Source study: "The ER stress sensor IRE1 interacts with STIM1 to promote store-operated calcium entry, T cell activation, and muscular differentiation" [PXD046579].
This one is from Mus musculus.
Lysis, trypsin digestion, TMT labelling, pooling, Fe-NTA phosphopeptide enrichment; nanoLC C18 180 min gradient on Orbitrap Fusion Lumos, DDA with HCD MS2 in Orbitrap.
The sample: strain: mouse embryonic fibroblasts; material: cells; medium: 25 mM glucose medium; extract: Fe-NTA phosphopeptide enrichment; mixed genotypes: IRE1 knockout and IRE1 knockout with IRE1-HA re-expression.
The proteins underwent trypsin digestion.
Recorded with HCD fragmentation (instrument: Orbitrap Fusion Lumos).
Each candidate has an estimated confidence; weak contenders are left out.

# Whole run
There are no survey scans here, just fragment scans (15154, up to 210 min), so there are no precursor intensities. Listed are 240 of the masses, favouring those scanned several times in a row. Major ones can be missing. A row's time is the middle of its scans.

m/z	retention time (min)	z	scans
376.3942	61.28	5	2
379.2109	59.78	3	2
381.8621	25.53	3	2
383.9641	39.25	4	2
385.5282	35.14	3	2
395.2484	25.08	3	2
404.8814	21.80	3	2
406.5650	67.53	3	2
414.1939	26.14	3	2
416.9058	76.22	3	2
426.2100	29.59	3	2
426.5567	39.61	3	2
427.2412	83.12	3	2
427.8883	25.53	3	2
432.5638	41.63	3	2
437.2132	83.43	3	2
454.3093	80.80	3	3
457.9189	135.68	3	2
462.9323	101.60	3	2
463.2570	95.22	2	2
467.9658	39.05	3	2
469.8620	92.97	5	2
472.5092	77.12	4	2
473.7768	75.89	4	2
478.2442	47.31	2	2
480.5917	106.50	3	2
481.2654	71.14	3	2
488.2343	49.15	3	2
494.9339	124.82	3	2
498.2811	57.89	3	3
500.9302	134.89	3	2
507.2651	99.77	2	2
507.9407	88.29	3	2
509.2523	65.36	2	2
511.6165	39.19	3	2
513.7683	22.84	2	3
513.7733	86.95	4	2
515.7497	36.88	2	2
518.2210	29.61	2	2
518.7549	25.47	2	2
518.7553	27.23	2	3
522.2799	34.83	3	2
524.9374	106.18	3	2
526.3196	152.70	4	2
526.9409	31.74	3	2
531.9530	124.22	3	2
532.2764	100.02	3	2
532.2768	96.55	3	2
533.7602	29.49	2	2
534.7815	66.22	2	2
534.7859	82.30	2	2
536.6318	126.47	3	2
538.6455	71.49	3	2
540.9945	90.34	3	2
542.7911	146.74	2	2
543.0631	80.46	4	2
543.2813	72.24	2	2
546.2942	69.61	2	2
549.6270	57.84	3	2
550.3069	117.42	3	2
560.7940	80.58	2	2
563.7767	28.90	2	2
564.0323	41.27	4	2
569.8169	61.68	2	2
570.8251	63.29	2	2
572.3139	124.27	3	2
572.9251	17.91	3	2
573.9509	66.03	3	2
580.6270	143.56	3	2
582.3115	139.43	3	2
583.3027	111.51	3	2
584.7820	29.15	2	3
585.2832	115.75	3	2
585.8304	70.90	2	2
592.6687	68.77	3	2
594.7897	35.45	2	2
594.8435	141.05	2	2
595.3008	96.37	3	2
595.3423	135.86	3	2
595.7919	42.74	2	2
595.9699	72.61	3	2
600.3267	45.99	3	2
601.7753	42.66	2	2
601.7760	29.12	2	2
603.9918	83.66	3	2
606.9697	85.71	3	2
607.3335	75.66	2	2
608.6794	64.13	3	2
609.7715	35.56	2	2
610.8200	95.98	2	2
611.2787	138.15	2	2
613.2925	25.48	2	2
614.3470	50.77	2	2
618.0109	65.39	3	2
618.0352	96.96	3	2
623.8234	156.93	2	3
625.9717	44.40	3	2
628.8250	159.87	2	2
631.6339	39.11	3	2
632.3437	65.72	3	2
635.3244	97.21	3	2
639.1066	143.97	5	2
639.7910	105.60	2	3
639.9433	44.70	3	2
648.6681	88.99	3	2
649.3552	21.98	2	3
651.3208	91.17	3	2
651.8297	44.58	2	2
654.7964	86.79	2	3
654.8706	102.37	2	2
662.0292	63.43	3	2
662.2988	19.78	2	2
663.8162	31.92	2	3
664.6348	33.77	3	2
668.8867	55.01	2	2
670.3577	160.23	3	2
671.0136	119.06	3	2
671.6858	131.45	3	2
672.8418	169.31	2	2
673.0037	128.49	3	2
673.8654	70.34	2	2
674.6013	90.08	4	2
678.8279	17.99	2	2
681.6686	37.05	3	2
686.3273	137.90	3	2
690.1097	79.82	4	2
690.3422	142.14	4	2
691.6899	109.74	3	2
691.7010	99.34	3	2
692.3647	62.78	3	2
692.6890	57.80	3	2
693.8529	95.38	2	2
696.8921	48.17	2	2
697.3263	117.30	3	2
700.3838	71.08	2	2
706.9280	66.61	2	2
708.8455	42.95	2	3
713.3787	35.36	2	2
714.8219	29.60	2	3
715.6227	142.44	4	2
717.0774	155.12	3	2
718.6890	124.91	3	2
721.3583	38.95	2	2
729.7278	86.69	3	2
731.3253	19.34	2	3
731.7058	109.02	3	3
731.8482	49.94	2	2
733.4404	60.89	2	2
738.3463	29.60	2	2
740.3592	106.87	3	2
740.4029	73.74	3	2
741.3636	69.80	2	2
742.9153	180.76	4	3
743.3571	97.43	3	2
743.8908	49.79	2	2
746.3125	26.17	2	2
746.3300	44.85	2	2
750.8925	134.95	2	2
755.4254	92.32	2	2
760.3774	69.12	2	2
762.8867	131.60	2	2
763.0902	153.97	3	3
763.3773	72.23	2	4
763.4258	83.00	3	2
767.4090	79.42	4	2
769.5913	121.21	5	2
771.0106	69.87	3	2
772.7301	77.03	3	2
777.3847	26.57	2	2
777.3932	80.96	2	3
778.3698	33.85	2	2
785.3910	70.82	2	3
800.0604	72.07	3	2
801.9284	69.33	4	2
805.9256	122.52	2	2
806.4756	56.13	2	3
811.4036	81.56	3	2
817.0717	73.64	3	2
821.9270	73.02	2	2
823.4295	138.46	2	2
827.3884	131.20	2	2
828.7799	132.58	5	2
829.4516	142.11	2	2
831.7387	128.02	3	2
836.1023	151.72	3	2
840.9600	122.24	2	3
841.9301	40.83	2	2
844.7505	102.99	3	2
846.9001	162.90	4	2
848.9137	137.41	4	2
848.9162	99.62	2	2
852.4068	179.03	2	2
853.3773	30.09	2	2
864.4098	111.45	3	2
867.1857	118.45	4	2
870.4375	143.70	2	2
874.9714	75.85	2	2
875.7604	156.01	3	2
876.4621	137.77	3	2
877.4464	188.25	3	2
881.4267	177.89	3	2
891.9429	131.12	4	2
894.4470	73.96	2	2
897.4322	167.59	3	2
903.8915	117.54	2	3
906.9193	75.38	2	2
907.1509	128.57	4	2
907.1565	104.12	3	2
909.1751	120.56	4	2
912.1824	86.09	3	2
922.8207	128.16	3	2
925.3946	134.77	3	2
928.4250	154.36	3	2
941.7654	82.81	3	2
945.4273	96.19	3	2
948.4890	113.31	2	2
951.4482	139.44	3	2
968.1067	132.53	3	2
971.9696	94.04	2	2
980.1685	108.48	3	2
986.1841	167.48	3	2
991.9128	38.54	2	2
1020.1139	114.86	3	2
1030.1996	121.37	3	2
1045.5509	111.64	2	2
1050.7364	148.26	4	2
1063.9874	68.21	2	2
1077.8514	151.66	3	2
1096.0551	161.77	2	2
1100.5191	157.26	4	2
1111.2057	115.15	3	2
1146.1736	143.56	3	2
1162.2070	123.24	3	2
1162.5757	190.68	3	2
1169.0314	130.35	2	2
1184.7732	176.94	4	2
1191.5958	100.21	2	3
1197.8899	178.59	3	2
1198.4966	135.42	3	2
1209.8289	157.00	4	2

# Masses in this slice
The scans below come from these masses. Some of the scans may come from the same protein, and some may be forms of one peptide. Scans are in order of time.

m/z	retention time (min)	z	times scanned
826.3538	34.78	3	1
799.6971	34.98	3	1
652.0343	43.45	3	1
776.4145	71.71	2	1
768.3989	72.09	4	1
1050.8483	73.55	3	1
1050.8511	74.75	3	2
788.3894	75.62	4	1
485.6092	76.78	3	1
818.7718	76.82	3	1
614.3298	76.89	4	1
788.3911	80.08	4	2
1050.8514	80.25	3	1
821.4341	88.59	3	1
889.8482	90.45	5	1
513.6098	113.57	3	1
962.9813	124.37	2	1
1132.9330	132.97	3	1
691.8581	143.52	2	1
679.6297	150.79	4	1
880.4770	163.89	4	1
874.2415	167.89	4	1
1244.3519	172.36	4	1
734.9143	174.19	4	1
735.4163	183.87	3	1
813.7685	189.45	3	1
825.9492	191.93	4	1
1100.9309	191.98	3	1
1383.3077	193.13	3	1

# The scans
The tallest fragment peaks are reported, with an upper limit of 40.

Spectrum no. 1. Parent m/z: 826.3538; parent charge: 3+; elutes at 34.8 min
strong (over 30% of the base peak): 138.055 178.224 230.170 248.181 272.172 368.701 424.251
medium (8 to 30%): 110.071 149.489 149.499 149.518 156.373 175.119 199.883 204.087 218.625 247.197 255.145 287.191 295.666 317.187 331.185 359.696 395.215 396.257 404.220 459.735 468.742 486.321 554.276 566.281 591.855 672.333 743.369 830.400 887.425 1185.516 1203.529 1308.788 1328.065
Ion assignments:
mz,ion
175.119,y(1)+ +R
272.172,y(2)+ +P
672.333,y(6)+
743.369,y(7)+ +A
830.400,y(8)+ +S
887.425,y(9)+ +G
1203.529,y(13)+
287.191,b(1)+ +(tmt)-G
424.251,b(2)+ +H
255.145,y(2)-NH3+
1185.516,y(13)-H2O+
295.666,b(4)-H3PO4++
331.185,b(5)-H3PO4++
359.696,b(6)-H3PO4++
395.215,b(7)-H3PO4++
459.735,b(8)-H3PO4++
396.257,a(2)+
110.071,H immonium
230.170,cleaved tag
Sequence: (tmt)-GHPS(ph)AGAEEEGGSDGSAAEAEPR
How sure: fairly confident, 95%

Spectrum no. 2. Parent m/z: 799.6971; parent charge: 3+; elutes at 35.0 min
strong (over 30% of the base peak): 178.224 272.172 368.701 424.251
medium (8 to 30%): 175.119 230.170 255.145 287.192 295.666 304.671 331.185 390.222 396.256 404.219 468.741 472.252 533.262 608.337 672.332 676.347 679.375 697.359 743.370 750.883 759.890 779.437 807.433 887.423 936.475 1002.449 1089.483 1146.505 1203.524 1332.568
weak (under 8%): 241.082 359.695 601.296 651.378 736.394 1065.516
Compared with scan 1, this peptide measures about 79.97 Da lighter. The peaks in common include scan 1's b(1)+, b(2)+, y(1)+, y(2)+, y(6)+, y(7)+, y(9)+ and y(13)+.
Ion assignments:
mz,ion
175.119,y(1)+ +R
272.172,y(2)+ +P
472.252,y(4)+ +AE
601.296,y(5)+ +E
672.332,y(6)+ +A
743.370,y(7)+ +A
887.423,y(9)+ +GS
1002.449,y(10)+ +D
1089.483,y(11)+ +S
1146.505,y(12)+ +G
1203.524,y(13)+ +G
1332.568,y(14)+ +E
287.192,b(1)+ +(tmt)-G
424.251,b(2)+ +H
608.337,b(4)+ +PS
304.671,b(4)++
679.375,b(5)+ +A
736.394,b(6)+ +G
368.701,b(6)++
807.433,b(7)+ +A
404.219,b(7)++
936.475,b(8)+ +E
468.741,b(8)++
1065.516,b(9)+ +E
533.262,b(9)++
255.145,y(2)-NH3+
295.666,b(4)-H2O++
331.185,b(5)-H2O++
359.695,b(6)-H2O++
396.256,a(2)+
651.378,a(5)+
779.437,a(7)+
230.170,cleaved tag
Sequence: (tmt)-GHPSAGAEEEGGSDGSAAEAEPR
How sure: confident, 99%

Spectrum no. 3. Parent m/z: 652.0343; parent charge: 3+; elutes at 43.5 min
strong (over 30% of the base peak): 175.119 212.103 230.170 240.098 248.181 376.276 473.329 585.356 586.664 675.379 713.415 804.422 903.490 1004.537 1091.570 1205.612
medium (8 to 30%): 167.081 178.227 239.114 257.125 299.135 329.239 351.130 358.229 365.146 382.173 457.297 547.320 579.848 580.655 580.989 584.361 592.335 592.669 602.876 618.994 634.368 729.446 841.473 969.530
Ion assignments:
mz,ion
376.276,y(1)+ +K(tmt)
473.329,y(2)+ +P
729.446,y(4)+ +QQ
329.239,b(1)+ +(tmt)-V
457.297,b(2)+ +Q
585.356,b(3)+ +Q
713.415,b(4)+ +Q
841.473,b(5)+ +Q
969.530,b(6)+ +Q
584.361,y(3)-NH3+
230.170,cleaved tag
Sequence: (tmt)-VQQQQQQQQQPK(tmt)
How sure: confident, 99%

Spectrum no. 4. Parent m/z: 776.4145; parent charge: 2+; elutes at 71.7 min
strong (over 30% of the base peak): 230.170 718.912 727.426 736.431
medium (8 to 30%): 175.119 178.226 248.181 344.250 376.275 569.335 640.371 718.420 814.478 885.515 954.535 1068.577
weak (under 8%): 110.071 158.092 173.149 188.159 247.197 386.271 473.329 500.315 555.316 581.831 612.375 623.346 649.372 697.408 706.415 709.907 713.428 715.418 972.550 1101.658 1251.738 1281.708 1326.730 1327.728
Ion assignments:
mz,ion
175.119,y(1)+ +R
814.478,y(8)+
885.515,y(9)+ +A
386.271,b(1)+ +(tmt)-R
500.315,b(2)+ +N
158.092,y(1)-NH3+
954.535,y(10)-H3PO4+
1068.577,y(11)-H3PO4+
569.335,b(3)-H3PO4+
640.371,b(4)-H3PO4+
555.316,b(9)-H3PO4++
727.426,parent-H3PO4++
230.170,cleaved tag
Sequence: (tmt)-RNS(ph)APVSVSAVR
How sure: confident, 99%

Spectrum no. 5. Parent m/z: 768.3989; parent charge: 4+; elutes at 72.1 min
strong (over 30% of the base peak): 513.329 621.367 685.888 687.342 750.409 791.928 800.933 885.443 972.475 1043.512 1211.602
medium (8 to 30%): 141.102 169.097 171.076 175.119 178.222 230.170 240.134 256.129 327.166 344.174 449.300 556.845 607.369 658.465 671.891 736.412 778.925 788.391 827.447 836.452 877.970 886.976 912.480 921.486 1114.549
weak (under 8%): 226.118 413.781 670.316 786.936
Ion assignments:
mz,ion
175.119,y(1)+ +R
687.342,y(6)+
344.174,y(6)++
788.391,y(7)+ +T
885.443,y(8)+ +P
972.475,y(9)+ +S
1043.512,y(10)+ +A
1114.549,y(11)+ +A
1211.602,y(12)+ +P
658.465,b(2)+ +(tmt)-AK(tmt)
413.781,b(4)++ +PA
449.300,b(5)++ +A
513.329,b(6)++ +Q
556.845,b(7)++ +S
621.367,b(8)++ +E
685.888,b(9)++ +E
750.409,b(10)++ +E
800.933,b(11)++ +T
836.452,b(12)++ +A
886.976,b(13)++ +T
670.316,y(6)-NH3+
791.928,b(11)-H2O++
827.447,b(12)-H2O++
877.970,b(13)-H2O++
921.486,b(14)-H2O++
141.102,internal-PA-CO
169.097,internal-PA
226.118,internal-PQ
240.134,internal-PAA
256.129,internal-SPA
327.166,internal-TPQ
230.170,cleaved tag
Sequence: (tmt)-AK(tmt)PAAQSEEETATSPAASPTPQSAER
How sure: confident, 99%

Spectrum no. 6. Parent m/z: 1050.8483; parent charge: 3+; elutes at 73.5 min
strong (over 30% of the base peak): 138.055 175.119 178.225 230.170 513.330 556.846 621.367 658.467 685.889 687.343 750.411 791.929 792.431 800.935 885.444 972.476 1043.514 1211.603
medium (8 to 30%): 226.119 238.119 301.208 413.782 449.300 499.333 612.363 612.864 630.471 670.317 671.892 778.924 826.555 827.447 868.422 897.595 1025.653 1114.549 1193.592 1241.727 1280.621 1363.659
Compared with scan 5, the neutral mass is about 79.96 Da heavier. Shared peaks include that scan's b(11)++, y(1)+, y(6)+, y(8)+, y(9)+, y(10)+, y(11)+ and y(12)+.
Ion assignments:
mz,ion
175.119,y(1)+ +R
687.343,y(6)+
885.444,y(8)+ +PT
972.476,y(9)+ +S
1043.514,y(10)+ +A
1114.549,y(11)+ +A
1211.603,y(12)+ +P
301.208,b(1)+ +(tmt)-A
658.467,b(2)+ +K(tmt)
826.555,b(4)+ +PA
413.782,b(4)++
897.595,b(5)+ +A
449.300,b(5)++
1025.653,b(6)+ +Q
513.330,b(6)++
556.846,b(7)++ +S
1241.727,b(8)+ +E
621.367,b(8)++
685.889,b(9)++ +E
750.411,b(10)++ +E
800.935,b(11)++ +T
670.317,y(6)-NH3+
868.422,y(8)-NH3+
1193.592,y(12)-H2O+
1280.621,y(13)-H3PO4+
612.363,b(8)-H2O++
791.929,b(11)-H2O++
827.447,b(12)-H2O++
630.471,a(2)+
226.119,internal-PQ
230.170,cleaved tag
612.864,b(8)-H2O++ 13C
792.431,b(11)-H2O++ 13C
Sequence: (tmt)-AK(tmt)PAAQSEEETATS(ph)PAASPTPQSAER
How sure: fairly confident, 85%
Other candidates: (tmt)-AK(tmt)PAAQSEEET(ph)ATSPAASPTPQSAER, doubtful, 10%
The peaks do not settle the modification site.

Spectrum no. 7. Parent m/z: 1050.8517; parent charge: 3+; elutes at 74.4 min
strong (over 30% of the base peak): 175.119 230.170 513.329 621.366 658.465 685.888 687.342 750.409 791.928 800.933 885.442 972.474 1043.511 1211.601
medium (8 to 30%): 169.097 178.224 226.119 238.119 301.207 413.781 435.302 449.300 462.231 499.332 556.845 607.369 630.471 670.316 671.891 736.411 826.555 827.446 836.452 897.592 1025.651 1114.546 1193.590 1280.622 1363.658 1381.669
The same precursor as scan 6. Recurring here: scan 6's b(11)++, y(1)+, y(6)+, y(8)+, y(9)+, y(10)+, y(11)+ and y(12)+.
Ion assignments:
mz,ion
175.119,y(1)+ +R
462.231,y(4)+ +SAE
687.342,y(6)+ +PQ
885.442,y(8)+ +PT
972.474,y(9)+ +S
1043.511,y(10)+ +A
1114.546,y(11)+ +A
1211.601,y(12)+ +P
301.207,b(1)+ +(tmt)-A
658.465,b(2)+ +K(tmt)
826.555,b(4)+ +PA
413.781,b(4)++
897.592,b(5)+ +A
449.300,b(5)++
1025.651,b(6)+ +Q
513.329,b(6)++
556.845,b(7)++ +S
621.366,b(8)++ +E
685.888,b(9)++ +E
750.409,b(10)++ +E
800.933,b(11)++ +T
836.452,b(12)++ +A
670.316,y(6)-NH3+
1193.590,y(12)-H2O+
1280.622,y(13)-H3PO4+
1381.669,y(14)-H3PO4+
791.928,b(11)-H2O++
827.446,b(12)-H2O++
630.471,a(2)+
169.097,internal-PA
226.119,internal-PQ
230.170,cleaved tag
Sequence: (tmt)-AK(tmt)PAAQSEEETATS(ph)PAASPTPQSAER
How sure: confident, 98%

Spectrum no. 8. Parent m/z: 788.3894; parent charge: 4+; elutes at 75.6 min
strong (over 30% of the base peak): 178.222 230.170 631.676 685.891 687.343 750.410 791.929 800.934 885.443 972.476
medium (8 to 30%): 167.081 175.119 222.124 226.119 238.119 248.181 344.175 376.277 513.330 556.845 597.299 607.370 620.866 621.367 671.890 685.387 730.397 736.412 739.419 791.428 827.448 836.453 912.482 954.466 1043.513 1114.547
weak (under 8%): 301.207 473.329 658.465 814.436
The same neutral mass as scan 7, in a different charge state. The peaks in common include that scan's b(11)++, b(12)++, y(1)+, y(6)+, y(8)+, y(9)+, y(10)+ and y(11)+.
Ion assignments:
mz,ion
175.119,y(1)+ +R
687.343,y(6)+
344.175,y(6)++
885.443,y(8)+ +PT
972.476,y(9)+ +S
1043.513,y(10)+ +A
1114.547,y(11)+ +A
301.207,b(1)+ +(tmt)-A
658.465,b(2)+ +K(tmt)
513.330,b(6)++
556.845,b(7)++ +S
621.367,b(8)++ +E
685.891,b(9)++ +E
750.410,b(10)++ +E
800.934,b(11)++ +T
836.453,b(12)++ +A
954.466,y(9)-H2O+
597.299,y(12)-H2O++
791.929,b(11)-H2O++
827.448,b(12)-H2O++
226.119,internal-PQ
230.170,cleaved tag
Sequence: (tmt)-AK(tmt)PAAQSEEETATS(ph)PAASPTPQSAER
How sure: fairly confident, 85%
Other candidates: (tmt)-AK(tmt)PAAQSEEETAT(ph)SPAASPTPQSAER, doubtful, 10%
The peaks do not settle the modification site.

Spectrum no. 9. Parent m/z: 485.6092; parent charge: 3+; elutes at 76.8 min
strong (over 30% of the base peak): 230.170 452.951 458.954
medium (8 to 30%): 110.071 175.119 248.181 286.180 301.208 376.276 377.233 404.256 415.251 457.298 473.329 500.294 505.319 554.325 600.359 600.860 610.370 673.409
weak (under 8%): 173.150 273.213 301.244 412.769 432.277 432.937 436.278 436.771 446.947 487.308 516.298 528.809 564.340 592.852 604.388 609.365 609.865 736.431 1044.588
Ion assignments:
mz,ion
376.276,y(1)+ +K(tmt)
505.319,y(2)+ +E
604.388,y(3)+ +V
415.251,b(2)+ +(tmt)-GQ
286.180,b(3)++ +R
487.308,y(2)-H2O+
673.409,y(4)-H3PO4+
554.325,b(3)-NH3+
377.233,b(5)-H3PO4++
452.951,parent-H3PO4+++
230.170,cleaved tag
Sequence: (tmt)-GQRLS(ph)VEK(tmt)
How sure: confident, 99%

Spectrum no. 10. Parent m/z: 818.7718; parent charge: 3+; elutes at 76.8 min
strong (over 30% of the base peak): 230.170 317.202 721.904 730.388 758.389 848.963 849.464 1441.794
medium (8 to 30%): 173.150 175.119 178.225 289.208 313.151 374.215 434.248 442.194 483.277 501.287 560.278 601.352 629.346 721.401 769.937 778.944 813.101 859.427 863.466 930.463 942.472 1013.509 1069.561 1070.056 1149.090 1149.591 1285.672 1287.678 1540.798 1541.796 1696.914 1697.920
Ion assignments:
mz,ion
175.119,y(1)+ +R
374.215,y(3)+ +QA
560.278,y(5)+ +GE
730.388,y(7)+ +AV
859.427,y(8)+ +E
930.463,y(9)+ +A
1441.794,y(12)+ +PGK(tmt)
721.401,y(12)++
1696.914,y(15)+ +PSA
848.963,y(15)++
1069.561,y(19)++
317.202,b(1)+ +(tmt)-S
501.287,b(3)+ +PS
629.346,b(4)+ +Q
758.389,b(5)+ +E
942.472,b(7)+ +PS
1013.509,b(8)+ +A
483.277,b(3)-H2O+
289.208,a(1)+
601.352,a(4)+
813.101,parent-NH3+++
313.151,internal-PSQ
442.194,internal-PSQE
230.170,cleaved tag
721.904,y(12)++ 13C
849.464,y(15)++ 13C
1697.920,y(15)+ 13C
Sequence: (tmt)-SPSQEPSAPGK(tmt)AEAVGEQAR
How sure: confident, 99%

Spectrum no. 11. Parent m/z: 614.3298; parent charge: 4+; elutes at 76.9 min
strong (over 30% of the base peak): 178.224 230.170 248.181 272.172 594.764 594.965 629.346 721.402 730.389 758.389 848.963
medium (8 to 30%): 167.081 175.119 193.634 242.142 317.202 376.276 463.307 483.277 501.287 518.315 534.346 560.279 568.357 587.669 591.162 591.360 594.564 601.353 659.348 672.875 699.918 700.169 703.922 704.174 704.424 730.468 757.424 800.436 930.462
The same neutral mass as scan 10, at another charge and at about the same time. The peaks in common include scan 10's b(4)+, b(5)+, y(1)+, y(5)+, y(7)+, y(9)+, y(12)++ and y(15)++.
Ion assignments:
mz,ion
175.119,y(1)+ +R
560.279,y(5)+
659.348,y(6)+ +V
730.389,y(7)+ +A
930.462,y(9)+ +AE
672.875,y(11)++ +GK(tmt)
721.402,y(12)++ +P
800.436,y(14)++ +SA
848.963,y(15)++ +P
317.202,b(1)+ +(tmt)-S
501.287,b(3)+ +PS
629.346,b(4)+ +Q
758.389,b(5)+ +E
483.277,b(3)-H2O+
601.353,a(4)+
230.170,cleaved tag
Sequence: (tmt)-SPSQEPSAPGK(tmt)AEAVGEQAR
How sure: confident, 99%

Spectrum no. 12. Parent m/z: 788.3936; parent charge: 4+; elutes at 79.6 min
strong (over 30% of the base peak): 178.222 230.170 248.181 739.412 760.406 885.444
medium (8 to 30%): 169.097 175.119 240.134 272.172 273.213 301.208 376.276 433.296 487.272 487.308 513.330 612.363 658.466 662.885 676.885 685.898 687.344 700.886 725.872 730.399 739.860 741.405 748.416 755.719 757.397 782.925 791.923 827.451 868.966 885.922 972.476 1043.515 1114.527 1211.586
The same neutral mass as scan 7, in a different charge state, but 5 min later. A modification may sit on another residue here, which would move the fragments between the two sites. Recurring here: that scan's b(1)+, b(2)+, b(6)++, y(1)+, y(6)+, y(8)+, y(9)+ and y(10)+.
Ion assignments:
mz,ion
175.119,y(1)+ +R
687.344,y(6)+
885.444,y(8)+ +PT
972.476,y(9)+ +S
1043.515,y(10)+ +A
301.208,b(1)+ +(tmt)-A
658.466,b(2)+ +K(tmt)
513.330,b(6)++
725.872,b(9)++ +S(ph)EE
612.363,b(8)-H3PO4++
676.885,b(9)-H3PO4++
741.405,b(10)-H3PO4++
791.923,b(11)-H3PO4++
827.451,b(12)-H3PO4++
273.213,a(1)+
240.134,internal-PAA
230.170,cleaved tag
Sequence: (tmt)-AK(tmt)PAAQS(ph)EEETATSPAASPTPQSAER
How sure: fairly confident, 90%

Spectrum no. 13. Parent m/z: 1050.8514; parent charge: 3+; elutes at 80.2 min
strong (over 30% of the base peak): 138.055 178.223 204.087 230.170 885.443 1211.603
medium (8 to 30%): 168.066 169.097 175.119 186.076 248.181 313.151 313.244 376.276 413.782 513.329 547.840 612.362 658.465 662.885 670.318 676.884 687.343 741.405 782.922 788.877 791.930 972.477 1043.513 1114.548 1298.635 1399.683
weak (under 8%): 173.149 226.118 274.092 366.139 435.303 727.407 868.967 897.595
Same precursor as scan 7, but 6 min later. A modification may sit on another residue here, which would move the fragments between the two sites. Recurring here: that scan's b(6)++, y(1)+, y(6)+, y(8)+, y(9)+, y(10)+, y(11)+ and y(12)+.
Ion assignments:
mz,ion
175.119,y(1)+ +R
687.343,y(6)+
885.443,y(8)+ +PT
972.477,y(9)+ +S
1043.513,y(10)+ +A
1114.548,y(11)+ +A
1211.603,y(12)+ +P
1298.635,y(13)+ +S
1399.683,y(14)+ +T
658.465,b(2)+ +(tmt)-AK(tmt)
413.782,b(4)++ +PA
897.595,b(5)+ +A
513.329,b(6)++ +Q
670.318,y(6)-NH3+
547.840,b(7)-H3PO4++
612.362,b(8)-H3PO4++
676.884,b(9)-H3PO4++
741.405,b(10)-H3PO4++
791.930,b(11)-H3PO4++
169.097,internal-PA
226.118,internal-PQ
313.151,internal-PQS
230.170,cleaved tag
Sequence: (tmt)-AK(tmt)PAAQS(ph)EEETATSPAASPTPQSAER
How sure: confident, 99%

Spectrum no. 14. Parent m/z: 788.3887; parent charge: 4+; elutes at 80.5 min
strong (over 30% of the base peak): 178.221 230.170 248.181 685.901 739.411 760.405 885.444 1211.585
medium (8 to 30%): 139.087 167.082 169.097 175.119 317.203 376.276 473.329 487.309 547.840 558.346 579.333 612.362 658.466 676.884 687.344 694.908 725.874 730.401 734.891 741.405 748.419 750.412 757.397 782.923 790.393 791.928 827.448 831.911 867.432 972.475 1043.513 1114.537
Same neutral mass as scan 6, in a different charge state, but 7 min later. A modification may sit on another residue here, which would move the fragments between the two sites. Shared peaks include scan 6's b(2)+, y(1)+, y(6)+, y(8)+, y(9)+ and y(10)+.
Ion assignments:
mz,ion
175.119,y(1)+ +R
687.344,y(6)+
885.444,y(8)+ +PT
972.475,y(9)+ +S
1043.513,y(10)+ +A
658.466,b(2)+ +(tmt)-AK(tmt)
725.874,b(9)++
790.393,b(10)++ +E
867.432,y(8)-H2O+
547.840,b(7)-H3PO4++
612.362,b(8)-H3PO4++
676.884,b(9)-H3PO4++
741.405,b(10)-H3PO4++
791.928,b(11)-H3PO4++
831.911,b(11)-H2O++
827.448,b(12)-H3PO4++
230.170,cleaved tag
Sequence: (tmt)-AK(tmt)PAAQS(ph)EEETATSPAASPTPQSAER
How sure: confident, 99%

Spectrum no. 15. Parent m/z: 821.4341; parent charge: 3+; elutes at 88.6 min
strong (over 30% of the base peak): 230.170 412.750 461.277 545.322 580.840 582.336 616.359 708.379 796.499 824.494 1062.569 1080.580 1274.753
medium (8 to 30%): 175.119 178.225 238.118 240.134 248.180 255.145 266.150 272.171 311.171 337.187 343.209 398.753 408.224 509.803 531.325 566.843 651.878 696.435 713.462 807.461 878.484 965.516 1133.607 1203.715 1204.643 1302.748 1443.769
Ion assignments:
mz,ion
175.119,y(1)+ +R
272.171,y(2)+ +P
343.209,y(3)+ +A
582.336,y(6)+ +PAA
696.435,b(5)+
824.494,b(6)+ +Q
412.750,b(6)++
461.277,b(7)++ +P
509.803,b(8)++ +P
545.322,b(9)++ +A
580.840,b(10)++ +A
616.359,b(11)++ +A
1302.748,b(12)+ +A
651.878,b(12)++
255.145,y(2)-NH3+
708.379,y(8)-H3PO4+
878.484,y(10)-H3PO4+
965.516,y(11)-H3PO4+
1062.569,y(12)-H3PO4+
1133.607,y(13)-H3PO4+
1204.643,y(14)-H3PO4+
1443.769,y(17)-H3PO4+
807.461,b(6)-NH3+
796.499,a(6)+
1274.753,a(12)+
240.134,internal-APA
266.150,internal-PPA
311.171,internal-APAA
337.187,internal-PPAA
408.224,internal-PPAAA
230.170,cleaved tag
Sequence: (tmt)-RAPAAQPPAAAAPSAVGS(ph)PAAAPR
How sure: confident, 99%

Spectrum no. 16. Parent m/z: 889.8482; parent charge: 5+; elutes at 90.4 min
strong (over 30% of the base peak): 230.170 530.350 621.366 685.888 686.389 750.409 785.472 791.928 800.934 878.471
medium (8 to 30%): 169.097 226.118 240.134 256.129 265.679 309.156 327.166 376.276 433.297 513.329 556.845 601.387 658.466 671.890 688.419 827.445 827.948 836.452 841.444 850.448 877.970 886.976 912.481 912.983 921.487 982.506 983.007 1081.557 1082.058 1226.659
Against scan 7, the neutral mass is about 1294.67 Da heavier. Recurring here: that scan's b(2)+, b(6)++, b(7)++, b(8)++, b(9)++, b(10)++, b(11)++ and b(12)++.
Ion assignments:
mz,ion
376.276,y(1)+ +K(tmt)
433.297,y(2)+ +G
530.350,y(3)+ +P
265.679,y(3)++
601.387,y(4)+ +A
688.419,y(5)+ +S
785.472,y(6)+ +P
1226.659,y(10)+
658.466,b(2)+ +(tmt)-AK(tmt)
513.329,b(6)++
556.845,b(7)++ +S
621.366,b(8)++ +E
685.888,b(9)++ +E
750.409,b(10)++ +E
800.934,b(11)++ +T
836.452,b(12)++ +A
886.976,b(13)++ +T
982.506,y(17)-H3PO4++
1081.557,y(19)-H3PO4++
791.928,b(11)-H2O++
827.445,b(12)-H2O++
877.970,b(13)-H2O++
921.487,b(14)-H2O++
169.097,internal-PA
226.118,internal-PQ
240.134,internal-PAA
256.129,internal-SPA
309.156,internal-TPQ-H2O
327.166,internal-TPQ
230.170,cleaved tag
686.389,b(9)++ 13C
827.948,b(12)-H2O++ 13C
878.471,b(13)-H2O++ 13C
983.007,y(17)-H3PO4++ 13C
1082.058,y(19)-H3PO4++ 13C
Sequence: (tmt)-AK(tmt)PAAQSEEETATSPAASPTPQSAERS(ph)PSQEPSAPGK(tmt)
How sure: leaning, 65%
Other candidates: (tmt)-AK(tmt)PAAQSEEETATSPAASPTPQS(ph)AERSPSQEPSAPGK(tmt), doubtful, 15%; (tmt)-AK(tmt)PAAQSEEETATS(ph)PAASPTPQSAERSPSQEPSAPGK(tmt), doubtful, 5%; (tmt)-AK(tmt)PAAQSEEETATSPAASPT(ph)PQSAERSPSQEPSAPGK(tmt), doubtful, 5%
The peaks do not settle the modification site.

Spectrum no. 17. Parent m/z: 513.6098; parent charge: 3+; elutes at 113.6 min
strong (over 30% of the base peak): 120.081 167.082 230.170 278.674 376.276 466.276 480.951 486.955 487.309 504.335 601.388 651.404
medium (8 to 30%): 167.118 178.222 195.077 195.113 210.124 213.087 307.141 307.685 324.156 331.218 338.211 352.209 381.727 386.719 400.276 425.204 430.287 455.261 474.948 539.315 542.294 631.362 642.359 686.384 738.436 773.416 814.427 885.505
Ion assignments:
mz,ion
376.276,y(1)+ +K(tmt)
504.335,y(2)+ +Q
651.404,y(3)+ +F
738.436,y(4)+ +S
885.505,y(5)+ +F
487.309,y(2)-NH3+
278.674,b(3)-H3PO4++
352.209,b(4)-H3PO4++
480.951,parent-H3PO4+++
120.081,F immonium
230.170,cleaved tag
Sequence: (tmt)-RTS(ph)FSFQK(tmt)
How sure: leaning, 80%
Other candidates: (tmt)-RT(ph)SFSFQK(tmt), doubtful, 20%
The peaks do not settle the modification site.

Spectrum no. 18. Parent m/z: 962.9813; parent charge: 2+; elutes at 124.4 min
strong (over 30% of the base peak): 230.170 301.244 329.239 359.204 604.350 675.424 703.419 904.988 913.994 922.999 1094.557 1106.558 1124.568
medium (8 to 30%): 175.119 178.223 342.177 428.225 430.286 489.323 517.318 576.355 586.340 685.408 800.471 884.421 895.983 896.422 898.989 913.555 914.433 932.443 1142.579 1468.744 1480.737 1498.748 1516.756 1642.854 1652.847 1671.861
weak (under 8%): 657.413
Ion assignments:
mz,ion
175.119,y(1)+ +R
359.204,y(3)+ +PS
329.239,b(1)+ +(tmt)-V
430.286,b(2)+ +T
517.318,b(3)+ +S
604.350,b(4)+ +S
703.419,b(5)+ +V
800.471,b(6)+ +P
913.555,b(7)+ +L
342.177,y(3)-NH3+
428.225,y(4)-H3PO4+
914.433,y(10)-H3PO4+
1124.568,y(12)-H3PO4+
1498.748,y(16)-H3PO4+
586.340,b(4)-H2O+
685.408,b(5)-H2O+
301.244,a(1)+
489.323,a(3)+
576.355,a(4)+
675.424,a(5)+
913.994,parent-H3PO4++
230.170,cleaved tag
Sequence: (tmt)-VTSSVPLPSGGTSS(ph)PSR
How sure: fairly confident, 90%

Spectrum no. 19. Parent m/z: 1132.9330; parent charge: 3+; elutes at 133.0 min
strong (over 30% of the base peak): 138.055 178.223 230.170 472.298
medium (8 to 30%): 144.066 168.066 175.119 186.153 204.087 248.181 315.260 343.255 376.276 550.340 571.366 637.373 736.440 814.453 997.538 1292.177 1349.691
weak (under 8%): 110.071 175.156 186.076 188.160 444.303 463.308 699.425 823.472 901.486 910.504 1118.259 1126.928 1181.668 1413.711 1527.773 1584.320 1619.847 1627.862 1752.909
Ion assignments:
mz,ion
376.276,y(1)+ +K(tmt)
463.308,y(2)+ +S
550.340,y(3)+ +S
637.373,y(4)+ +S
736.440,y(5)+ +V
823.472,y(6)+ +S
910.504,y(7)+ +S
997.538,y(8)+ +S
1181.668,y(10)+ +AL
1752.909,y(16)+
1292.177,y(25)++
1349.691,y(26)++ +D
1413.711,y(27)++ +Q
1527.773,y(29)++ +EV
343.255,b(1)+ +(tmt)-I
472.298,b(2)+ +E
571.366,b(3)+ +V
699.425,b(4)+ +Q
814.453,b(5)+ +D
901.486,b(6)+ +S
1627.862,b(14)-NH3+
315.260,a(1)+
444.303,a(2)+
1126.928,parent-H2O+++
230.170,cleaved tag
Sequence: (tmt)-IEVQDSSGGTTALRPSASTQALSSSVSSSK(tmt)
How sure: confident, 99%

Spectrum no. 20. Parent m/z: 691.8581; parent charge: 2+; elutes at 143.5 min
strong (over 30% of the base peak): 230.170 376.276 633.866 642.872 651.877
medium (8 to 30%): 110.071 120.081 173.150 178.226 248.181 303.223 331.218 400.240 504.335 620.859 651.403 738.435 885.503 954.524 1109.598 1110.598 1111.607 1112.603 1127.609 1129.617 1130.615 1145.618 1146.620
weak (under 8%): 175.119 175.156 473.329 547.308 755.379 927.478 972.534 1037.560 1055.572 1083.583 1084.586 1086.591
Ion assignments:
mz,ion
376.276,y(1)+ +K(tmt)
504.335,y(2)+ +Q
651.403,y(3)+ +F
738.435,y(4)+ +S
885.503,y(5)+ +F
331.218,b(1)+ +(tmt)-T
954.524,y(6)-H3PO4+
400.240,b(2)-H3PO4+
547.308,b(3)-H3PO4+
303.223,a(1)+
642.872,parent-H3PO4++
120.081,F immonium
230.170,cleaved tag
Sequence: (tmt)-TS(ph)FSFQK(tmt)
How sure: confident, 99%

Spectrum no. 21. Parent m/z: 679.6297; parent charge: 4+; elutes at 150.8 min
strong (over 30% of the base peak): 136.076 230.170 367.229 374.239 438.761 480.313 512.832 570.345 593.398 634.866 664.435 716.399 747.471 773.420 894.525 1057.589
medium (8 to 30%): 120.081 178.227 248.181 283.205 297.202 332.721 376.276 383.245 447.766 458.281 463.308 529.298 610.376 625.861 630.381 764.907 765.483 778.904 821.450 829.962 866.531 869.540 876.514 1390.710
Ion assignments:
mz,ion
376.276,y(1)+ +K(tmt)
463.308,y(2)+ +S
610.376,y(3)+ +F
512.832,y(5)++ +GK(tmt)
570.345,y(6)++ +D
634.866,y(7)++ +E
716.399,y(8)++ +Y
773.420,y(9)++ +N
829.962,y(10)++ +L
367.229,b(1)+ +(tmt)-H
480.313,b(2)+ +I
593.398,b(3)+ +I
297.202,b(3)++
664.435,b(4)+ +A
332.721,b(4)++
765.483,b(5)+ +T
383.245,b(5)++
894.525,b(6)+ +E
447.766,b(6)++
1057.589,b(7)+ +Y
529.298,b(7)++
625.861,y(7)-H2O++
764.907,y(9)-NH3++
821.450,y(10)-NH3++
747.471,b(5)-H2O+
374.239,b(5)-H2O++
876.514,b(6)-H2O+
438.761,b(6)-H2O++
866.531,a(6)+
120.081,F immonium
136.076,Y immonium
230.170,cleaved tag
Sequence: (tmt)-HIIATEYLNYEDGK(tmt)FSK(tmt)
How sure: confident, 99%

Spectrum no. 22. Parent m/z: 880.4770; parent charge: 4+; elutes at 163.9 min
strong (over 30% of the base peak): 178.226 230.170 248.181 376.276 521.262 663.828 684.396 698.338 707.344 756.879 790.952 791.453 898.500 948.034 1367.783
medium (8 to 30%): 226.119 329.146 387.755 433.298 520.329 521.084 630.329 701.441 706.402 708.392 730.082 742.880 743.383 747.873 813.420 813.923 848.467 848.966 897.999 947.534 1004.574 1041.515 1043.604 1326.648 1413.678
Ion assignments:
mz,ion
376.276,y(1)+ +K(tmt)
387.755,y(4)++ +RLE
1043.604,y(7)+ +GPD
1367.783,y(10)+ +PQV
684.396,y(10)++
790.952,y(12)++ +NV
848.467,y(13)++ +D
897.999,y(14)++ +V
947.534,y(15)++ +V
1041.515,b(7)+
521.262,b(7)++
1326.648,b(10)+ +GID
663.828,b(10)++
1413.678,b(11)+ +S
707.344,b(11)++
756.879,b(12)++ +V
813.420,b(13)++ +I
708.392,b(4)-H2O+
698.338,b(11)-H2O++
747.873,b(12)-H2O++
226.119,internal-PQ
329.146,internal-QEA
230.170,cleaved tag
791.453,y(12)++ 13C
813.923,b(13)++ 13C
848.966,y(13)++ 13C
898.500,y(14)++ 13C
948.034,y(15)++ 13C
Sequence: (tmt)-DRPQEADGIDSVIVVDNVPQVGPDRLEK(tmt)
How sure: fairly confident, 90%

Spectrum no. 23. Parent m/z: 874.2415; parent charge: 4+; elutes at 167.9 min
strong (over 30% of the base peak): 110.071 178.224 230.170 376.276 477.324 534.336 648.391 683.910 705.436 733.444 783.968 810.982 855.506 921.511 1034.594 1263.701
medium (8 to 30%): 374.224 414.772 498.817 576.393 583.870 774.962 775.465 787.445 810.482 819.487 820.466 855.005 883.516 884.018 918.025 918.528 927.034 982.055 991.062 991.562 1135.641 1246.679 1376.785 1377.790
Ion assignments:
mz,ion
376.276,y(1)+ +K(tmt)
477.324,y(2)+ +T
576.393,y(3)+ +V
705.436,y(4)+ +E
820.466,y(5)+ +D
921.511,y(6)+ +T
1034.594,y(7)+ +L
1135.641,y(8)+ +T
1263.701,y(9)+ +Q
1376.785,y(10)+ +I
374.224,b(2)+ +(tmt)-GS
414.772,b(4)++ +PK(tmt)
498.817,b(6)++ +PA
534.336,b(7)++ +A
583.870,b(8)++ +V
648.391,b(9)++ +E
683.910,b(10)++ +A
733.444,b(11)++ +V
783.968,b(12)++ +T
819.487,b(13)++ +A
855.005,b(14)++ +A
883.516,b(15)++ +G
927.034,b(16)++ +S
991.062,b(17)++ +Q
1246.679,y(9)-NH3+
774.962,b(12)-H2O++
810.482,b(13)-H2O++
918.025,b(16)-H2O++
982.055,b(17)-H2O++
110.071,H immonium
230.170,cleaved tag
775.465,b(12)-H2O++ 13C
810.982,b(13)-H2O++ 13C
884.018,b(15)++ 13C
918.528,b(16)-H2O++ 13C
991.562,b(17)++ 13C
1377.790,y(10)+ 13C
Sequence: (tmt)-GSPK(tmt)PAAVEAVTAAGSQHIQTLTDEVTK(tmt)
How sure: confident, 99%

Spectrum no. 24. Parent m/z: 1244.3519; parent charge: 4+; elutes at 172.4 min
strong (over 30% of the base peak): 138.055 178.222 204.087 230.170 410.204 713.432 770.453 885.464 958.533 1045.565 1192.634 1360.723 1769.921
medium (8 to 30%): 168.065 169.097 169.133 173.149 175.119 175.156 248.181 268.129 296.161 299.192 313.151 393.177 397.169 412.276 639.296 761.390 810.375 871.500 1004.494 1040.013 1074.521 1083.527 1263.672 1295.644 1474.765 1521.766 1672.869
Ion assignments: none
Sequence: not identified

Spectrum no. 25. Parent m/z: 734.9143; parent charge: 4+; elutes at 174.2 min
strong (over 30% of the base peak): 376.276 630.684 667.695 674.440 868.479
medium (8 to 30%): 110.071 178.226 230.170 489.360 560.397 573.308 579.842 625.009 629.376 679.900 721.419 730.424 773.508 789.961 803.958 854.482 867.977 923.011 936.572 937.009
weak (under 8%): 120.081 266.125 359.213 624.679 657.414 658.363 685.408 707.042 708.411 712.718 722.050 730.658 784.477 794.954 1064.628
Ion assignments:
mz,ion
376.276,y(1)+ +K(tmt)
489.360,y(2)+ +I
560.397,y(3)+ +A
674.440,y(4)+ +N
773.508,y(5)+ +V
936.572,y(6)+ +Y
1064.628,y(7)+ +Q
359.213,b(1)+ +(tmt)-E
573.308,b(3)+ +VD
579.842,b(6)++ +VEK(tmt)
629.376,b(7)++ +V
679.900,b(8)++ +T
730.424,b(9)++ +T
803.958,b(10)++ +F
868.479,b(11)++ +E
937.009,b(12)++ +H
625.009,b(12)+++
667.695,b(13)+++ +Q
722.050,b(14)+++ +Y
657.414,y(4)-NH3+
721.419,b(9)-H2O++
794.954,b(10)-H2O++
730.658,parent-NH3++++
266.125,internal-HQ
110.071,H immonium
120.081,F immonium
230.170,cleaved tag
Sequence: (tmt)-EVDVEK(tmt)VTTFEHQYVNAIK(tmt)
How sure: confident, 99%

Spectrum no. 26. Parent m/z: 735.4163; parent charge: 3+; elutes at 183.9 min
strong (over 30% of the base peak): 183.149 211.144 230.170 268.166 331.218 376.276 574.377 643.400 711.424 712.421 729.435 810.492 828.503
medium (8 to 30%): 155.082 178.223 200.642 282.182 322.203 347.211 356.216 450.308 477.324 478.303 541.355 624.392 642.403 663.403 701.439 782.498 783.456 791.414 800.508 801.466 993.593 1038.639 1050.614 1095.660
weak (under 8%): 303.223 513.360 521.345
Ion assignments:
mz,ion
376.276,y(1)+ +K(tmt)
477.324,y(2)+ +T
574.377,y(3)+ +P
331.218,b(1)+ +(tmt)-T
541.355,b(3)+ +PI
642.403,b(4)+ +T
729.435,b(5)+ +S
828.503,b(6)+ +V
1038.639,b(8)+ +PL
1095.660,b(9)+ +G
643.400,y(4)-H3PO4+
322.203,y(4)-H3PO4++
801.466,y(6)-H3PO4+
783.456,y(14)-H3PO4++
624.392,b(4)-H2O+
711.424,b(5)-H2O+
810.492,b(6)-H2O+
303.223,a(1)+
513.360,a(3)+
701.439,a(5)+
800.508,a(6)+
155.082,internal-GP
183.149,internal-PI-CO
211.144,internal-PI
268.166,internal-PLG
282.182,internal-PLA
478.303,internal-PLGPL
230.170,cleaved tag
Sequence: (tmt)-TPITSVPLGPLASS(ph)PTK(tmt)
How sure: confident, 98%

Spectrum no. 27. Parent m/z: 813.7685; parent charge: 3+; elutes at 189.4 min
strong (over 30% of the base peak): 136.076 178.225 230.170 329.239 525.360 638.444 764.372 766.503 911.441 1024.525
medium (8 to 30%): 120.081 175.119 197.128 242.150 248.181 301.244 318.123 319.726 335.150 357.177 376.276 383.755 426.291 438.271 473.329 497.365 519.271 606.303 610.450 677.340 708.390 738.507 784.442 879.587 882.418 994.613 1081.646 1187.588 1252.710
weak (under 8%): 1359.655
Ion assignments:
mz,ion
175.119,y(1)+ +R
335.150,y(2)+ +C(cam)
519.271,y(4)+ +AI
606.303,y(5)+ +S
677.340,y(6)+ +A
764.372,y(7)+ +S
911.441,y(8)+ +F
1024.525,y(9)+ +L
1187.588,y(10)+ +Y
329.239,b(1)+ +(tmt)-V
426.291,b(2)+ +P
525.360,b(3)+ +V
638.444,b(4)+ +L
766.503,b(5)+ +Q
879.587,b(6)+ +L
994.613,b(7)+ +D
1081.646,b(8)+ +S
1252.710,b(10)+ +GN
318.123,y(2)-NH3+
301.244,a(1)+
497.365,a(3)+
610.450,a(4)+
738.507,a(5)+
197.128,internal-PV
242.150,internal-LQ
357.177,internal-QLD
438.271,internal-PVLQ
120.081,F immonium
136.076,Y immonium
230.170,cleaved tag
Sequence: (tmt)-VPVLQLDSGNYLFSASAIC(cam)R
How sure: confident, 99%

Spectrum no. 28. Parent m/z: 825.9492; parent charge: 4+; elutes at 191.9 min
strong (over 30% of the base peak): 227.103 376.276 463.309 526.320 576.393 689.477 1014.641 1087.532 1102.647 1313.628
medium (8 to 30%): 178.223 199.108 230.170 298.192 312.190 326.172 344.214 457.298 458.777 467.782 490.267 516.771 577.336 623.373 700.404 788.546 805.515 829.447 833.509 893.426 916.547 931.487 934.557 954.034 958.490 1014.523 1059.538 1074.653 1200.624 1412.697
Ion assignments:
mz,ion
376.276,y(1)+ +K(tmt)
463.309,y(2)+ +S
576.393,y(3)+ +L
689.477,y(4)+ +L
788.546,y(5)+ +V
1014.641,y(7)+ +PE
954.034,y(15)++
344.214,b(1)+ +(tmt)-N
457.298,b(2)+ +L
931.487,b(6)+
1200.624,b(9)+ +TPA
526.320,b(3)-H3PO4+
623.373,b(4)-H3PO4+
833.509,b(6)-H3PO4+
934.557,b(7)-H3PO4+
1014.523,b(7)-H2O+
1102.647,b(9)-H3PO4+
199.108,internal-TP
227.103,internal-EP
312.190,internal-PLT
326.172,internal-PEV
490.267,internal-PPPPT
577.336,internal-PPLTPA
230.170,cleaved tag
Sequence: (tmt)-NLS(ph)PPLTPAPPPPTPLEEEPEVLLSK(tmt)
How sure: confident, 99%

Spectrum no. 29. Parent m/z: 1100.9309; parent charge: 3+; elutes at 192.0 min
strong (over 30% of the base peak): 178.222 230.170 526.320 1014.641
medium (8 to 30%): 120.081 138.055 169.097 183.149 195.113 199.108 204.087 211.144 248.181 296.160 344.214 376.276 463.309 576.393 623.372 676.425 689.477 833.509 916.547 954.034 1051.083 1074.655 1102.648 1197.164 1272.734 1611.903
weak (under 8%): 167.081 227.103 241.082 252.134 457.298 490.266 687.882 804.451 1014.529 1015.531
Same neutral mass as scan 28, at another charge and at about the same time. The peaks in common include that scan's b(1)+, b(2)+, y(1)+, y(2)+, y(3)+, y(4)+, y(7)+ and y(15)++.
Ion assignments:
mz,ion
376.276,y(1)+ +K(tmt)
463.309,y(2)+ +S
576.393,y(3)+ +L
689.477,y(4)+ +L
1014.641,y(7)+ +PEV
1272.734,y(9)+ +EE
1611.903,y(12)+ +PLE
954.034,y(15)++ +PPT
1051.083,y(17)++ +PP
344.214,b(1)+ +(tmt)-N
457.298,b(2)+ +L
526.320,b(3)-H3PO4+
623.372,b(4)-H3PO4+
833.509,b(6)-H3PO4+
1014.529,b(7)-H2O+
1102.648,b(9)-H3PO4+
169.097,internal-PA
183.149,internal-PL-CO
195.113,internal-PP
199.108,internal-TP
211.144,internal-PL
227.103,internal-EP
296.160,internal-PPT
490.266,internal-PPPPT
230.170,cleaved tag
1015.531,b(7)-H2O+ 13C
Sequence: (tmt)-NLS(ph)PPLTPAPPPPTPLEEEPEVLLSK(tmt)
How sure: confident, 99%

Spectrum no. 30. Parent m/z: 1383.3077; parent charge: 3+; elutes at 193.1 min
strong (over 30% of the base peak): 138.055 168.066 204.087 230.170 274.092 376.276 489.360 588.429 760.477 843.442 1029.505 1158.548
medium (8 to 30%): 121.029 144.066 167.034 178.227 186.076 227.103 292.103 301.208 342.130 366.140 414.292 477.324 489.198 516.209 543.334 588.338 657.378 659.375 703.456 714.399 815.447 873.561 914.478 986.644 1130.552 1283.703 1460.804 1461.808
Ion assignments:
mz,ion
376.276,y(1)+ +K(tmt)
489.360,y(2)+ +L
588.429,y(3)+ +V
703.456,y(4)+ +D
760.477,y(5)+ +G
873.561,y(6)+ +L
986.644,y(7)+ +L
1460.804,y(11)+
301.208,b(1)+ +(tmt)-A
414.292,b(2)+ +L
543.334,b(3)+ +E
657.378,b(4)+ +N
714.399,b(5)+ +G
843.442,b(6)+ +E
914.478,b(7)+ +A
1029.505,b(8)+ +D
1158.548,b(9)+ +E
815.447,a(6)+
1130.552,a(9)+
227.103,internal-EP
342.130,internal-DEP
489.198,internal-PEDF
230.170,cleaved tag
1461.808,y(11)+ 13C
Sequence: (tmt)-ALENGEADEPS(ph)FSDPEDFVDDVSEEELLGDVLK(tmt)
How sure: tentative, 55%
Other candidates: (tmt)-ALENGEADEPSFS(ph)DPEDFVDDVSEEELLGDVLK(tmt), tentative, 40%
The peaks do not settle the modification site.

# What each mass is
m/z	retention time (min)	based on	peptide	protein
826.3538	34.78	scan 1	(tmt)-GHPS(ph)AGAEEEGGSDGSAAEAEPR	Eif3b
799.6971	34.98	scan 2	(tmt)-GHPSAGAEEEGGSDGSAAEAEPR	Eif3b
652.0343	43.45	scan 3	(tmt)-VQQQQQQQQQPK(tmt)	Zfhx3
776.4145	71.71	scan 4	(tmt)-RNS(ph)APVSVSAVR	Arhgap31
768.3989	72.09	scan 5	(tmt)-AK(tmt)PAAQSEEETATSPAASPTPQSAER	Eif3b
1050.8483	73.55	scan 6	(tmt)-AK(tmt)PAAQSEEETATS(ph)PAASPTPQSAER (site uncertain)	Eif3b
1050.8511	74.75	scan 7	(tmt)-AK(tmt)PAAQSEEETATS(ph)PAASPTPQSAER	Eif3b
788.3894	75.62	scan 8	(tmt)-AK(tmt)PAAQSEEETATS(ph)PAASPTPQSAER (site uncertain)	Eif3b
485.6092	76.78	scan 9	(tmt)-GQRLS(ph)VEK(tmt)	Arhgap31
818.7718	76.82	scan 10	(tmt)-SPSQEPSAPGK(tmt)AEAVGEQAR	Eif3b
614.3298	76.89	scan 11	(tmt)-SPSQEPSAPGK(tmt)AEAVGEQAR	Eif3b
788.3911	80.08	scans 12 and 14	(tmt)-AK(tmt)PAAQS(ph)EEETATSPAASPTPQSAER	Eif3b
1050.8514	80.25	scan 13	(tmt)-AK(tmt)PAAQS(ph)EEETATSPAASPTPQSAER	Eif3b
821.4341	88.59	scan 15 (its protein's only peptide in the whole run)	(tmt)-RAPAAQPPAAAAPSAVGS(ph)PAAAPR	Chchd2 (rests on one peptide)
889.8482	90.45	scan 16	(tmt)-AK(tmt)PAAQSEEETATSPAASPTPQSAERS(ph)PSQEPSAPGK(tmt) (site uncertain)	Eif3b
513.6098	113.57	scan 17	(tmt)-RTS(ph)FSFQK(tmt) (site uncertain)	Mapkap1
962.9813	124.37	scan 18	(tmt)-VTSSVPLPSGGTSS(ph)PSR	Snx17
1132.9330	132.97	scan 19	(tmt)-IEVQDSSGGTTALRPSASTQALSSSVSSSK(tmt)	Ddb1
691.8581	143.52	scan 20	(tmt)-TS(ph)FSFQK(tmt)	Mapkap1
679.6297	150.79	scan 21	(tmt)-HIIATEYLNYEDGK(tmt)FSK(tmt)	Mars1
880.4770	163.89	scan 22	(tmt)-DRPQEADGIDSVIVVDNVPQVGPDRLEK(tmt)	Eif3b
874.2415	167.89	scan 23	(tmt)-GSPK(tmt)PAAVEAVTAAGSQHIQTLTDEVTK(tmt)	Mars1
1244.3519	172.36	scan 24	no label	-
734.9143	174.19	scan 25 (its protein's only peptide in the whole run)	(tmt)-EVDVEK(tmt)VTTFEHQYVNAIK(tmt)	Gna11 (rests on one peptide)
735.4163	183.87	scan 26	(tmt)-TPITSVPLGPLASS(ph)PTK(tmt)	Zfhx3
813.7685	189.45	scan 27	(tmt)-VPVLQLDSGNYLFSASAIC(cam)R	Mars1
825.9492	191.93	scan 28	(tmt)-NLS(ph)PPLTPAPPPPTPLEEEPEVLLSK(tmt)	Arhgap31
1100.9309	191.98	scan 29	(tmt)-NLS(ph)PPLTPAPPPPTPLEEEPEVLLSK(tmt)	Arhgap31
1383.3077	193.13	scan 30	(tmt)-ALENGEADEPS(ph)FSDPEDFVDDVSEEELLGDVLK(tmt) (site uncertain)	Eif3b

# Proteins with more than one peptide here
- Scans 1, 2, 5, 6, 7, 8, 10, 11, 12, 13, 14, 16, 22 and 30: 6 peptides of Eukaryotic translation initiation factor 3 subunit B (Eif3b, Q8JZQ9). These scans cover residues 62-191 of its 803 residues.
- Scans 3 and 26: 2 peptides of Zinc finger homeobox protein 3 (Zfhx3, Q61329). These scans cover residues 413-429 and 3411-3422 of its 3726 residues.
- Scans 4, 9, 28 and 29: 3 peptides of Rho GTPase-activating protein 31 (Arhgap31, A6X8Z5). These scans cover residues 328-335, 763-788 and 1161-1172 of its 1425 residues.
- Scans 17 and 20: 2 peptides of Target of rapamycin complex 2 subunit MAPKAP1 (Mapkap1, Q8BKH7). These scans cover residues 508-515 of its 522 residues.
- Scans 21, 23 and 27: 3 peptides of Methionine--tRNA ligase, cytoplasmic (Mars1, Q68FL6). These scans cover residues 48-67, 582-598 and 826-853 of its 902 residues.